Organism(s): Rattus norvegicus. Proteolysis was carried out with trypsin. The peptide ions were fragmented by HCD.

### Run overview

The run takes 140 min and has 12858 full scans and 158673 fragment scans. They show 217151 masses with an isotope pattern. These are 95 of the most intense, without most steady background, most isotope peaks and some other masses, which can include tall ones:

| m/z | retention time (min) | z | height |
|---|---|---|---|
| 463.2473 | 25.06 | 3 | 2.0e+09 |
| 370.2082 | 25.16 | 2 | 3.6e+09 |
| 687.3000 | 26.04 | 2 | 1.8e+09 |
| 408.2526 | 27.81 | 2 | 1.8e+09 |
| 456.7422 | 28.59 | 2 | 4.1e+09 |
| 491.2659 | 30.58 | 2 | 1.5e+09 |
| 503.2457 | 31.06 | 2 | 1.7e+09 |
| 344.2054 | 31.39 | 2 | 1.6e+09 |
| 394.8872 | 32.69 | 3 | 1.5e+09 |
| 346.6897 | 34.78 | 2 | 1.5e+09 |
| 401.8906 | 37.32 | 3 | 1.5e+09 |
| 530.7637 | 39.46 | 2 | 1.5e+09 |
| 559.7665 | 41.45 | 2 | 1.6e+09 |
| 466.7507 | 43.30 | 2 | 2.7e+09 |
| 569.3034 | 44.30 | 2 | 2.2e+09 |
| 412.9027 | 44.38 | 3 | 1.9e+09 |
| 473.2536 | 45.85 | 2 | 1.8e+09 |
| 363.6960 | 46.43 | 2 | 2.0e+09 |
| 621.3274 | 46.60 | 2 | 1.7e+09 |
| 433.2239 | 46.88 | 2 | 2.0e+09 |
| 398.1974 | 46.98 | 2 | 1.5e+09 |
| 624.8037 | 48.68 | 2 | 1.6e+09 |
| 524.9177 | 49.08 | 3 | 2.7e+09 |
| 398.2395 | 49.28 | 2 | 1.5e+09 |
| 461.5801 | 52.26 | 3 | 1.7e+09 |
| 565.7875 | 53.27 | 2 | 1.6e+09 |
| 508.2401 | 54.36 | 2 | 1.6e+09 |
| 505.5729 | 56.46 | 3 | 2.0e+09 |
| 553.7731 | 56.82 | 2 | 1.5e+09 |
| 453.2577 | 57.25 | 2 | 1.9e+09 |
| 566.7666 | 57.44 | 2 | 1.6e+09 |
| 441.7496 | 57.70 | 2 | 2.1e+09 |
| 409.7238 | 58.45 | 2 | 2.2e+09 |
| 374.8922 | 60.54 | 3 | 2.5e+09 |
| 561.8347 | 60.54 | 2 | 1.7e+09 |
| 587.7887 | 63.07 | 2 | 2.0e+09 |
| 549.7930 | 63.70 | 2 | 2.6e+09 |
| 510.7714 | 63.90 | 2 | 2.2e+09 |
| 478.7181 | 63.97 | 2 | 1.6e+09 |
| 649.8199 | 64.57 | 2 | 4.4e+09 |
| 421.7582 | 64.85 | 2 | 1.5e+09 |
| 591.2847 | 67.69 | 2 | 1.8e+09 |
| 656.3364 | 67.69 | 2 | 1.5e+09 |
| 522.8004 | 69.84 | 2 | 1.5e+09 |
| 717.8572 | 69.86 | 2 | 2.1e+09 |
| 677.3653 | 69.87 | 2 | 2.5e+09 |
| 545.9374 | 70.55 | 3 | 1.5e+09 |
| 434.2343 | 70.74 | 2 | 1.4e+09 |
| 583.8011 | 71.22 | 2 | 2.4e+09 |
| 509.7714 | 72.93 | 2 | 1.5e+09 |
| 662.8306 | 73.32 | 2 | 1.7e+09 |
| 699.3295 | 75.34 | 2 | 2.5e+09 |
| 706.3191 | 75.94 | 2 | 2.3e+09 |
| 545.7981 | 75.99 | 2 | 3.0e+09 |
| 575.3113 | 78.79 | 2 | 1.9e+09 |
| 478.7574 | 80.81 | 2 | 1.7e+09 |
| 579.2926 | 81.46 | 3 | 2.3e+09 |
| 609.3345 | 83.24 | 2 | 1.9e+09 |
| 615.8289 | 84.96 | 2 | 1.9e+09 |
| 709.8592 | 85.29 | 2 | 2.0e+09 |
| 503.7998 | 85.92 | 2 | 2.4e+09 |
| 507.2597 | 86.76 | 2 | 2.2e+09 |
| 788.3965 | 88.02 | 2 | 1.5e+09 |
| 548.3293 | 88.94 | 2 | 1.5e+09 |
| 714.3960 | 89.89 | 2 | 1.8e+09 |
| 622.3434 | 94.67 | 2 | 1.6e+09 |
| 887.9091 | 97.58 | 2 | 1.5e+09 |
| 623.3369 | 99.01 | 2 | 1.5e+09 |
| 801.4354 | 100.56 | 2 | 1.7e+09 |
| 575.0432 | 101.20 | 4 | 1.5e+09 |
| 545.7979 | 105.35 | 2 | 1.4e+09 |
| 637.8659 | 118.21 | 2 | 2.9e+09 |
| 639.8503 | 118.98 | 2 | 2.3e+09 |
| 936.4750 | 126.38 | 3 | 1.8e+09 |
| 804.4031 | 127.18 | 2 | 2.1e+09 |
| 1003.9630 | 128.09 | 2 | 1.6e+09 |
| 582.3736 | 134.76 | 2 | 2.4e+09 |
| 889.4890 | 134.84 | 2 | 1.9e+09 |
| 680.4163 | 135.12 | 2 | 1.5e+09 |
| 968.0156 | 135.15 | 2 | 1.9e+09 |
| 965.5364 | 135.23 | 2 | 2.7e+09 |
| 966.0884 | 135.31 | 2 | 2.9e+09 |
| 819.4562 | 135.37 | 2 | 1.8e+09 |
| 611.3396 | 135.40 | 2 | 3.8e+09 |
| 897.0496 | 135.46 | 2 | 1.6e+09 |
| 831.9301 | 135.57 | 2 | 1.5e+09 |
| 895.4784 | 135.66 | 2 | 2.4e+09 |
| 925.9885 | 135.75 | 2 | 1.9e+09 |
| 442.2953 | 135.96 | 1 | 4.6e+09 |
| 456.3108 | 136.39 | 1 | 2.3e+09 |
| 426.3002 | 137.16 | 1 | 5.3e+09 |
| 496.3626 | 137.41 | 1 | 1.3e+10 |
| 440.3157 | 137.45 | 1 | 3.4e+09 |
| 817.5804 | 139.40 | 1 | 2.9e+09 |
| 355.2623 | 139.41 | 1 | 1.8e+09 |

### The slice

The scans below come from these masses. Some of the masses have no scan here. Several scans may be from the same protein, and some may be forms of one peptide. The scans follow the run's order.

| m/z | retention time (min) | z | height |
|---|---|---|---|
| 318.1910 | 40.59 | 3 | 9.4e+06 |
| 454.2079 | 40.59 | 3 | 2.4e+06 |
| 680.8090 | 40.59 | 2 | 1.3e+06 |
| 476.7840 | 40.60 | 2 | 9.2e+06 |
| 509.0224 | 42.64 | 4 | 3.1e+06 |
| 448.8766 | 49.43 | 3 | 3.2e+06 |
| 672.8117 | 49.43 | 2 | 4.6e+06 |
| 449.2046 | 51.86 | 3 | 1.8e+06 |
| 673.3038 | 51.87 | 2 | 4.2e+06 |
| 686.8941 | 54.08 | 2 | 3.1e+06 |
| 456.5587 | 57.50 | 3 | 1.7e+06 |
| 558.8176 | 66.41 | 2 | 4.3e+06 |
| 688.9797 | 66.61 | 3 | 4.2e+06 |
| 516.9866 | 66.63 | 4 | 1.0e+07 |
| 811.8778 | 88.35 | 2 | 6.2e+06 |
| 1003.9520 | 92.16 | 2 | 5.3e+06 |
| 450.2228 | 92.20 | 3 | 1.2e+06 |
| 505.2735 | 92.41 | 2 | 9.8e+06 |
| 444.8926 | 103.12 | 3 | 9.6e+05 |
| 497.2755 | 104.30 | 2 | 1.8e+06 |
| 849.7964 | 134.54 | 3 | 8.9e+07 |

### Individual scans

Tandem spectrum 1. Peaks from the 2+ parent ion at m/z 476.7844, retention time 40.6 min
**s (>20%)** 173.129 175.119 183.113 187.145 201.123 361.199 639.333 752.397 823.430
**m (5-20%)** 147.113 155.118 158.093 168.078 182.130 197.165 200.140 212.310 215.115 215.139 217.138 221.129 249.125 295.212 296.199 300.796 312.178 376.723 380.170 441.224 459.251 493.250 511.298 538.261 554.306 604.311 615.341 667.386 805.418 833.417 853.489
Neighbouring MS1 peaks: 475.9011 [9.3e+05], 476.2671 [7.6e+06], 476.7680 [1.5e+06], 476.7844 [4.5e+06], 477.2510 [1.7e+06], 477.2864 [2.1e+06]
Marked peaks:
mz,ion
147.113,y1
173.129,a2
183.113,b2-H2O
201.123,b2
296.199,b3-H2O
376.723,y7++
380.170,int. GAHN
511.298,y4
853.489,y8
Rank 1: VTLGAHNIK, 95%
Protein: Mast cell protease 8 (Mcpt8, P97594) (or a close relative)

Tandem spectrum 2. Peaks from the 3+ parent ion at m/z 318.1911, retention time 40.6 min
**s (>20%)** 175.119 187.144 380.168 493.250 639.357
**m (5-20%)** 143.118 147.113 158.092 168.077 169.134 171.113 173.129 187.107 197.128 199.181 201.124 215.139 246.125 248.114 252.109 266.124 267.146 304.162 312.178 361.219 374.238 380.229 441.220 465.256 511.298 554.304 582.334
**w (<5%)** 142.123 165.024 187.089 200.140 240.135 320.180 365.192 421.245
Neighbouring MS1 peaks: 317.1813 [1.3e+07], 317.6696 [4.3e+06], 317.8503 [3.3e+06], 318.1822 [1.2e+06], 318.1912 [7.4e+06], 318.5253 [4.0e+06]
The same neutral mass as scan 1, in a different charge state and at about the same time. The peaks in common include scan 1's b2, y1 and y4.
Marked peaks:
mz,ion
147.113,y1
173.129,a2
201.124,b2
266.124,int. GAH
320.180,y6++
365.192,int. HNI
374.238,y3
380.168,int. GAHN
511.298,y4
582.334,y5
639.357,y6
Rank 1: VTLGAHNIK, 99%
Protein: Mast cell protease 8 (Mcpt8, P97594) (or a close relative)

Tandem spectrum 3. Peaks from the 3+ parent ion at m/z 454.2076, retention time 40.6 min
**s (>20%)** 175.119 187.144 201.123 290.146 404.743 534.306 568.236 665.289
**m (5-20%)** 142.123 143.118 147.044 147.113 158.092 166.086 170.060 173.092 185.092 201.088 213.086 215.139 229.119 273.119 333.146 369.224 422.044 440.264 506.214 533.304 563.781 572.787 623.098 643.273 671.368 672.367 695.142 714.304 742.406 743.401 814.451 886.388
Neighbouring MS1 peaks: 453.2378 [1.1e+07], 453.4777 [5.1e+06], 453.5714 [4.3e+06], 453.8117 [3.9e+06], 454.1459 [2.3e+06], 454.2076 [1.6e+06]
Marked peaks:
mz,ion
158.092,y1-NH3
175.119,y1
201.123,a2
229.119,b2
506.214,y4
643.273,y5
714.304,y6
886.388,y8
Rank 1: DIVM[Oxidation]TAAHC[Carbamidomethyl]NGR, 99%
Protein: Mast cell protease 8 (Mcpt8, P97594)

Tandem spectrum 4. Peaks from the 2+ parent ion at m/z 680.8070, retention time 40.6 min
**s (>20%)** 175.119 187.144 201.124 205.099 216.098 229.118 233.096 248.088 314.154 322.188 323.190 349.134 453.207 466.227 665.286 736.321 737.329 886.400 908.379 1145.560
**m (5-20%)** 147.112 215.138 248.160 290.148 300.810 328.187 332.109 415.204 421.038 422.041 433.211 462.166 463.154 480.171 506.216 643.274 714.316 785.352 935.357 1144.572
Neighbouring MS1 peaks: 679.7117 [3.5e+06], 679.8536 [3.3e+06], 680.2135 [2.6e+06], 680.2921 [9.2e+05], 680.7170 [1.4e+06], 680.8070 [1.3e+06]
The same neutral mass as scan 3, in a different charge state and at about the same time. Shared peaks include scan 3's b2, y1, y4, y5, y6 and y8.
Marked peaks:
mz,ion
175.119,y1
201.124,a2
229.118,b2
328.187,b3
506.216,y4
643.274,y5
714.316,y6
785.352,y7
886.400,y8
Rank 1: DIVM[Oxidation]TAAHC[Carbamidomethyl]NGR, 99%
Protein: Mast cell protease 8 (Mcpt8, P97594)

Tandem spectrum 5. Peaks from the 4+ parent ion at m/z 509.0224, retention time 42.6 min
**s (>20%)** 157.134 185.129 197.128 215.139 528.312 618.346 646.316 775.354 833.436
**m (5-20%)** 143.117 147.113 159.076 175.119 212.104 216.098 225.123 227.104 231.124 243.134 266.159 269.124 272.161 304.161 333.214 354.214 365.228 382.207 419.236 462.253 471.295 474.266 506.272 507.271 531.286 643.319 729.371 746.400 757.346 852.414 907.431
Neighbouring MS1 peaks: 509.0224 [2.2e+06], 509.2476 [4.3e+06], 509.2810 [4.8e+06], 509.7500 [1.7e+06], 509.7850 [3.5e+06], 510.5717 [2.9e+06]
Marked peaks:
mz,ion
147.113,y1
266.159,b2
365.228,b3
471.295,y4
528.312,y5
852.414,b7
Rank 1: KHVTEQEKPEEGLGPNIK, 90%
Protein: dolichyl-diphosphooligosaccharide--protein glycotransferase (Stt3b, A0ABK0L9F4)
Looks chimeric with: ELEDGGLER, charge 2, m/z 509.25; its peaks: y1 175.119, b2 243.134, y2 304.161, y4 474.266, y5 531.286, y6 646.316, y7 775.354

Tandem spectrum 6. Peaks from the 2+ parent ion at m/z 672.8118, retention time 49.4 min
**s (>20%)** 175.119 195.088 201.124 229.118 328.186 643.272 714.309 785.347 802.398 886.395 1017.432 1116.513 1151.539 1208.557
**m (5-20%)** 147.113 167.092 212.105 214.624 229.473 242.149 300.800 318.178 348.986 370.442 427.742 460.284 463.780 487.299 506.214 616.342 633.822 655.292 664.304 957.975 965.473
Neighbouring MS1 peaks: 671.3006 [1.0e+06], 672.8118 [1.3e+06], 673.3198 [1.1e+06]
Against scan 4, the neutral mass is about 15.99 Da lighter. Shared peaks include scan 4's b2, b3, y1, y4, y5, y6, y7 and y8.
Marked peaks:
mz,ion
175.119,y1
201.124,a2
229.118,b2
328.186,b3
506.214,y4
643.272,y5
664.304,prec-NH3++
714.309,y6
785.347,y7
886.395,y8
1017.432,y9
1116.513,y10
Rank 1: DIVMTAAHC[Carbamidomethyl]NGR, 99%
Protein: Mast cell protease 8 (Mcpt8, P97594)

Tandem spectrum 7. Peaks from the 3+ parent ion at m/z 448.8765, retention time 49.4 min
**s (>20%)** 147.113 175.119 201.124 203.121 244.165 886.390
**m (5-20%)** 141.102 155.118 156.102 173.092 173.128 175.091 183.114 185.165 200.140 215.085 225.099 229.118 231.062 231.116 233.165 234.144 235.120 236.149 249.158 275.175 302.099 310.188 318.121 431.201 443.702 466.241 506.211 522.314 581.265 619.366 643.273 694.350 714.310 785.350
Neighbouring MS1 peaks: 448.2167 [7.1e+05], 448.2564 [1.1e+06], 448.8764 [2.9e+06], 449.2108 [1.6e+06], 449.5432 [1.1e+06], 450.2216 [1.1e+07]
Same neutral mass as scan 6, at another charge and at about the same time. Shared peaks include that scan's b2, y1, y4, y5, y6, y7 and y8.
Marked peaks:
mz,ion
173.092,int. TA
175.119,y1
201.124,a2
203.121,int. VM-CO
229.118,b2
231.116,int. VM
443.702,y8++
506.211,y4
643.273,y5
714.310,y6
785.350,y7
886.390,y8
Rank 1: DIVMTAAHC[Carbamidomethyl]NGR, 99%
Protein: Mast cell protease 8 (Mcpt8, P97594)

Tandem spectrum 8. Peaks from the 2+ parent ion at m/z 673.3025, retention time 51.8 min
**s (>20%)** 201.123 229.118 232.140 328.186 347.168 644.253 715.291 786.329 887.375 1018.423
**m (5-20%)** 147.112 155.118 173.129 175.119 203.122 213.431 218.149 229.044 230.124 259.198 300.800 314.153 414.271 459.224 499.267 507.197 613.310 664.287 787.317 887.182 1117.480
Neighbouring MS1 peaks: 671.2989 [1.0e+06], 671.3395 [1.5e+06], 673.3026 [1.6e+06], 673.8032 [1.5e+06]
Relative to scan 6, the neutral mass is about 0.98 Da heavier. Shared peaks include scan 6's b2, b3 and y1. Moved by the same mass: scan 6's y4 to 507.197, y5 to 644.253, y6 to 715.291, y7 to 786.329, y8 to 887.375.
Marked peaks:
mz,ion
175.119,y1
201.123,a2
229.118,b2
232.140,y2
328.186,b3
347.168,y3
459.224,b4
507.197,y4
613.310,b6-H2O
644.253,y5
664.287,prec-H2O++
715.291,y6
786.329,y7
887.375,y8
1018.423,y9
1117.480,y10
Rank 1: DIVMTAAHC[Carbamidomethyl]N[Deamidated]GR, 99%
Protein: Mast cell protease 8 (Mcpt8, P97594)

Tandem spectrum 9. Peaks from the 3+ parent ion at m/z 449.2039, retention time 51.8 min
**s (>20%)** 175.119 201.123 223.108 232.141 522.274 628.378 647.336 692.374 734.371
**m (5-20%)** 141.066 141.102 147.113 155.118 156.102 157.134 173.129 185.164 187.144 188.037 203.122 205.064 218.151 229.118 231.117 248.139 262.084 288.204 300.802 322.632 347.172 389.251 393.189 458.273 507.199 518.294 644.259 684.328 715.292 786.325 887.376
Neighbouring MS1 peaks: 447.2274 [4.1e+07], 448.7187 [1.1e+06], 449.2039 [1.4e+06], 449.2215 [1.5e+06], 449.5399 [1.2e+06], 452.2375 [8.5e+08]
The same neutral mass as scan 8, at another charge and at about the same time. Shared peaks include scan 8's y1, y2, y3, y4, y5, y6, y7 and y8.
Marked peaks:
mz,ion
175.119,y1
201.123,a2
229.118,b2
232.141,y2
322.632,y5++
347.172,y3
507.199,y4
644.259,y5
684.328,b7-H2O
715.292,y6
786.325,y7
887.376,y8
Rank 1: DIVMTAAHC[Carbamidomethyl]N[Deamidated]GR, 99%
Protein: Mast cell protease 8 (Mcpt8, P97594)

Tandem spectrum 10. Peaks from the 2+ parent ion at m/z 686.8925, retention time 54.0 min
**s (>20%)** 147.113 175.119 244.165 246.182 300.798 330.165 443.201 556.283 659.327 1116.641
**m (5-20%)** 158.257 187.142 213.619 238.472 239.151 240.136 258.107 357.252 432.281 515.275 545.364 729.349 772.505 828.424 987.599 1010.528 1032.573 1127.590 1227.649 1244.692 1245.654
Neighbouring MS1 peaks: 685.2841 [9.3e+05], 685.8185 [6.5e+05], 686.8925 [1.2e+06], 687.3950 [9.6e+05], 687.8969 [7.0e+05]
Marked peaks:
mz,ion
147.113,y1
239.151,b2-H2O
240.136,b2-NH3
246.182,y2
432.281,y4
545.364,y5
729.349,b6
772.505,y7
828.424,b7
987.599,y9
1010.528,b9-H2O
1116.641,y10
1127.590,b10
1227.649,y11-NH3
1244.692,y11
Rank 1: KQENTQVISVVK, 99%
Protein: Mast cell protease 8 (Mcpt8, P97594)

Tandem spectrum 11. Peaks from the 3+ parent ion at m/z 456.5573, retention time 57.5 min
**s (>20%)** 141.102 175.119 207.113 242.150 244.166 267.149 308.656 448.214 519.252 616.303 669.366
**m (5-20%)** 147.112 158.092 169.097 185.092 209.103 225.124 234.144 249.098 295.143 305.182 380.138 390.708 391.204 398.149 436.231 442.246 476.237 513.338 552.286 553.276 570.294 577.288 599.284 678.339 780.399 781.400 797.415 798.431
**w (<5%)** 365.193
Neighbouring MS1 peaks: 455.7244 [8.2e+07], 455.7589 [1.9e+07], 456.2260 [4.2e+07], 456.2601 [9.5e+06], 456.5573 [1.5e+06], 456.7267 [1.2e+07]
Marked peaks: no ion series assigned
Rank 1: unknown

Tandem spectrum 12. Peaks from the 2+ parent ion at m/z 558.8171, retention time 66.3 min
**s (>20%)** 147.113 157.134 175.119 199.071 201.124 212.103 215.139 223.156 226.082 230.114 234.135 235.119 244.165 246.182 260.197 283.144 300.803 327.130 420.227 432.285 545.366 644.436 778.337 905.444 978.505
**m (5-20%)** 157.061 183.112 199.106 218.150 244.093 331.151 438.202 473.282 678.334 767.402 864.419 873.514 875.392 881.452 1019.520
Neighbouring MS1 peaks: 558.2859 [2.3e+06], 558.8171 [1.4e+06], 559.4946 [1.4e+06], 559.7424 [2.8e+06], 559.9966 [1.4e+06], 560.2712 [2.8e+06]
Relative to scan 10, this peptide measures about 256.15 Da lighter. Recurring here: scan 10's y1, y2, y4 and y5.
Marked peaks:
mz,ion
147.113,y1
226.082,b2-H2O
244.093,b2
246.182,y2
327.130,b3-H2O
432.285,y4
545.366,y5
644.436,y6
Rank 1: ENTQVISVVK, 99%
Protein: Mast cell protease 8 (Mcpt8, P97594)

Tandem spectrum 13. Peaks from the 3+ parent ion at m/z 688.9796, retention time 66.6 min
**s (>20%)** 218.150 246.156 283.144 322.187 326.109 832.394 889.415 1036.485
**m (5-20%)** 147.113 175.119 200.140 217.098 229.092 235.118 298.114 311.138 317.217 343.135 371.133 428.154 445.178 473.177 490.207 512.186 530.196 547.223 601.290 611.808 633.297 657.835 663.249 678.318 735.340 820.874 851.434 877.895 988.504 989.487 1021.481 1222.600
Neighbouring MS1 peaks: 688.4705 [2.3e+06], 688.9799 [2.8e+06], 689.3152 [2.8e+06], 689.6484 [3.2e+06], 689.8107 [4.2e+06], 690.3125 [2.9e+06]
Marked peaks:
mz,ion
147.113,y1
200.140,y2-H2O
218.150,y2
283.144,a2
311.138,b2
317.217,y3
611.808,y11++
851.434,y8
877.895,y16++
988.504,y9
1222.600,y11
Rank 1: FYDSNSEPHHC[Carbamidomethyl]GGFLVAK, 90%
Protein: Mast cell protease 8 (Mcpt8, P97594)

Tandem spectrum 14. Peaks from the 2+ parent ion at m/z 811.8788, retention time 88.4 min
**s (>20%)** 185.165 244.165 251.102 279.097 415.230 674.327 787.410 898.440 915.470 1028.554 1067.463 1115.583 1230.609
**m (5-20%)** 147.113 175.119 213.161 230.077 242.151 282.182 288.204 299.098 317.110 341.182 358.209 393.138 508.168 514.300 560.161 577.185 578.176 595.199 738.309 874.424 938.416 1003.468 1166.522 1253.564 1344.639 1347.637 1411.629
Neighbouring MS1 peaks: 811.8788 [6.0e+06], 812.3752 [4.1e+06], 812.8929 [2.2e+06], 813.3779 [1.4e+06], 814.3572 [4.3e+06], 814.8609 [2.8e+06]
Marked peaks:
mz,ion
147.113,y1
230.077,int. ND
242.151,int. IQ
244.165,y2
251.102,a2
279.097,b2
299.098,int. NDS-H2O
317.110,int. NDS
341.182,y3-NH3
358.209,y3
393.138,b3
415.230,y4
508.168,b4
514.300,y5
577.185,b5-H2O
578.176,b5-NH3
595.199,b5
674.327,y6
787.410,y7
898.440,y8-NH3
915.470,y8
1028.554,y9
1115.583,y10
1230.609,y11
1344.639,y12
Rank 1: DYNDSIQLC[Carbamidomethyl]VGNPK, 99%
Protein: a variant or close relative of Mast cell protease 8 (Mcpt8, P97594)

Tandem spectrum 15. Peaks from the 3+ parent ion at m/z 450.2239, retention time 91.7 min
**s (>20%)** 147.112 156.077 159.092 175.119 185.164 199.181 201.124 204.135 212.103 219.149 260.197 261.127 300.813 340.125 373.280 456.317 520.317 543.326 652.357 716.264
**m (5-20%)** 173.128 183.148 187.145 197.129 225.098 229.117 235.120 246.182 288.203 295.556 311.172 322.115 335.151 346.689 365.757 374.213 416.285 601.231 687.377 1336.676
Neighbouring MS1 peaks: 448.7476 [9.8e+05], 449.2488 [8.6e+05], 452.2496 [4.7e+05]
Marked peaks:
mz,ion
147.112,y1
187.145,y3++
260.197,y2
322.115,b3-H2O
340.125,b3
373.280,y3
374.213,int. IM[Oxidation]L
456.317,y4-CH4SO
520.317,y4
601.231,b5
716.264,b6
Rank 1: DSHFNDIM[Oxidation]LLK, 99%
Protein: Mast cell protease 8 (Mcpt8, P97594)

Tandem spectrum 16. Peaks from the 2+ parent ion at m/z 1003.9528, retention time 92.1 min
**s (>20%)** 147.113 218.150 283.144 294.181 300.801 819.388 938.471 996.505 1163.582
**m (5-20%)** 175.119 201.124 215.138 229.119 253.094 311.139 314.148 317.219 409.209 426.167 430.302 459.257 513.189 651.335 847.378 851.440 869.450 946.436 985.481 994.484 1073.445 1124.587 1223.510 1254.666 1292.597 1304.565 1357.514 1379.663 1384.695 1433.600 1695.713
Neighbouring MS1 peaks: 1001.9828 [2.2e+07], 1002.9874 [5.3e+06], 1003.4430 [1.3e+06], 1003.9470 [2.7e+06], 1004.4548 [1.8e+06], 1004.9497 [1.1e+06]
Marked peaks:
mz,ion
147.113,y1
201.124,y2-NH3
218.150,y2
283.144,a2
311.139,b2
317.219,y3
426.167,b3
430.302,y4
851.440,y8
938.471,y9
1163.582,y11
1379.663,y13
Rank 1: FYDSNSEPQSC[Carbamidomethyl]GGFLVAK at M+1, 98%
Protein: a variant or close relative of Mast cell protease 8 (Mcpt8, P97594)

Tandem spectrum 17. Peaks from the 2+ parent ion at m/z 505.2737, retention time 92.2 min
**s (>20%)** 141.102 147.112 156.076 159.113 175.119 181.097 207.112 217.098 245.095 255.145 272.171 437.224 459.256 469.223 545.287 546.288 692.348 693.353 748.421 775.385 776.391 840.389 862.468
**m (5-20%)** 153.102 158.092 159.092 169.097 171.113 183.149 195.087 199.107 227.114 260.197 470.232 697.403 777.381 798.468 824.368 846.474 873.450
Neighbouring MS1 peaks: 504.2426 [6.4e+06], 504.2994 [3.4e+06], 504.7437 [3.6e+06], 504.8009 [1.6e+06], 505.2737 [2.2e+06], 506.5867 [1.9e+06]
Marked peaks:
mz,ion
147.112,y1
245.095,b2-NH3
260.197,y2
748.421,y6
798.468,y7-CH4SO
862.468,y7
Rank 1: FNDIM[Oxidation]LLK, 90%
Protein: Mast cell protease 8 (Mcpt8, P97594) (or a close relative)

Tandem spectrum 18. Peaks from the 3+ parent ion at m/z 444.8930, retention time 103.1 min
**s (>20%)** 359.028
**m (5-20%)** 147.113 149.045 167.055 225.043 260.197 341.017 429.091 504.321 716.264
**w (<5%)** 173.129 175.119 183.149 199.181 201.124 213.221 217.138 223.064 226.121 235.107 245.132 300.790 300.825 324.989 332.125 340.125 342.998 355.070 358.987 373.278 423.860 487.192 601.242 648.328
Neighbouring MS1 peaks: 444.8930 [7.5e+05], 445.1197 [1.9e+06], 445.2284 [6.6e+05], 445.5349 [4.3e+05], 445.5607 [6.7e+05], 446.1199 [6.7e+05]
Compared with scan 15, the neutral mass is about 15.99 Da lighter. Recurring here: that scan's b3, b5, b6, y1, y2 and y3. Shifted by that mass: scan 15's y4 to 504.321.
Marked peaks:
mz,ion
147.113,y1
260.197,y2
340.125,b3
373.278,y3
487.192,b4
504.321,y4
601.242,b5
716.264,b6
Rank 1: DSHFNDIMLLK, 99%
Protein: Mast cell protease 8 (Mcpt8, P97594)

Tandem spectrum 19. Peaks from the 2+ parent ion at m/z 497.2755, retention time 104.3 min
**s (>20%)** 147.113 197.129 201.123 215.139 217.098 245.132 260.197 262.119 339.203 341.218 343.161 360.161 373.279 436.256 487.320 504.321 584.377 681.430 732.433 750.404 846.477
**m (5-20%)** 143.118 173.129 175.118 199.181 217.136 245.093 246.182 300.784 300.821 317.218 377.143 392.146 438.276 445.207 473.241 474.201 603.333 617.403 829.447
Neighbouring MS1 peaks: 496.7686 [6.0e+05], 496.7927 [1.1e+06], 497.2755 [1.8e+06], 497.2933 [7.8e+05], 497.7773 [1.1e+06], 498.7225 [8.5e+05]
Compared with scan 17, this peptide measures about 16.00 Da lighter. The peaks in common include that scan's y1 and y2. Moved by the same mass: scan 17's y6 to 732.433, y7 to 846.477.
Marked peaks:
mz,ion
147.113,y1
245.093,b2-NH3
260.197,y2
262.119,b2
343.161,int. NDI
360.161,int. DIM
373.279,y3
377.143,b3
473.241,int. DIML
474.201,int. NDIM
504.321,y4
617.403,y5
732.433,y6
829.447,y7-NH3
846.477,y7
Rank 1: FNDIMLLK, 99%
Protein: Mast cell protease 8 (Mcpt8, P97594) (or a close relative)

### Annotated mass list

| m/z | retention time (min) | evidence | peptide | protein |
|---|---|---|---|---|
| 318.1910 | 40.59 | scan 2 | VTLGAHNIK | Mcpt8 (or a close relative) |
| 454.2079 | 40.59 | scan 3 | DIVM[Oxidation]TAAHC[Carbamidomethyl]NGR | Mcpt8 |
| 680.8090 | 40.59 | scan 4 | DIVM[Oxidation]TAAHC[Carbamidomethyl]NGR | Mcpt8 |
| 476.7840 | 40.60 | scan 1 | VTLGAHNIK | Mcpt8 (or a close relative) |
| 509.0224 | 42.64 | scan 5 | KHVTEQEKPEEGLGPNIK | Stt3b |
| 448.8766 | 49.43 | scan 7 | DIVMTAAHC[Carbamidomethyl]NGR | Mcpt8 |
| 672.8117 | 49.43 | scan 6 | DIVMTAAHC[Carbamidomethyl]NGR | Mcpt8 |
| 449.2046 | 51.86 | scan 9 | DIVMTAAHC[Carbamidomethyl]N[Deamidated]GR | Mcpt8 |
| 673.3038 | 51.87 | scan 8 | DIVMTAAHC[Carbamidomethyl]N[Deamidated]GR | Mcpt8 |
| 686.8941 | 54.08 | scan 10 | KQENTQVISVVK | Mcpt8 |
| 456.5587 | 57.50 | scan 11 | unassigned | - |
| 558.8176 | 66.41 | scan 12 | ENTQVISVVK | Mcpt8 |
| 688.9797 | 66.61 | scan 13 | FYDSNSEPHHC[Carbamidomethyl]GGFLVAK | Mcpt8 |
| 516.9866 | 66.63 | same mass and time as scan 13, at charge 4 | FYDSNSEPHHC[Carbamidomethyl]GGFLVAK | Mcpt8 |
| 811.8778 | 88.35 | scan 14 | DYNDSIQLC[Carbamidomethyl]VGNPK | a variant or close relative of Mcpt8 |
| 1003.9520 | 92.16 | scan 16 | FYDSNSEPQSC[Carbamidomethyl]GGFLVAK at M+1 | a variant or close relative of Mcpt8 |
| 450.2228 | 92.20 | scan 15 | DSHFNDIM[Oxidation]LLK | Mcpt8 |
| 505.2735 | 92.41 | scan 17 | FNDIM[Oxidation]LLK | Mcpt8 (or a close relative) |
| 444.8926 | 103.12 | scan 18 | DSHFNDIMLLK | Mcpt8 |
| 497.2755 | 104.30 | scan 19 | FNDIMLLK | Mcpt8 (or a close relative) |
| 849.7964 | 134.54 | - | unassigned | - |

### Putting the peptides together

- Scans 1, 2, 3, 4, 6, 7, 8, 9, 10, 12, 13, 14, 15, 16, 17, 18 and 19: 9 peptides of Mast cell protease 8 (Mcpt8, P97594) or of its close relatives.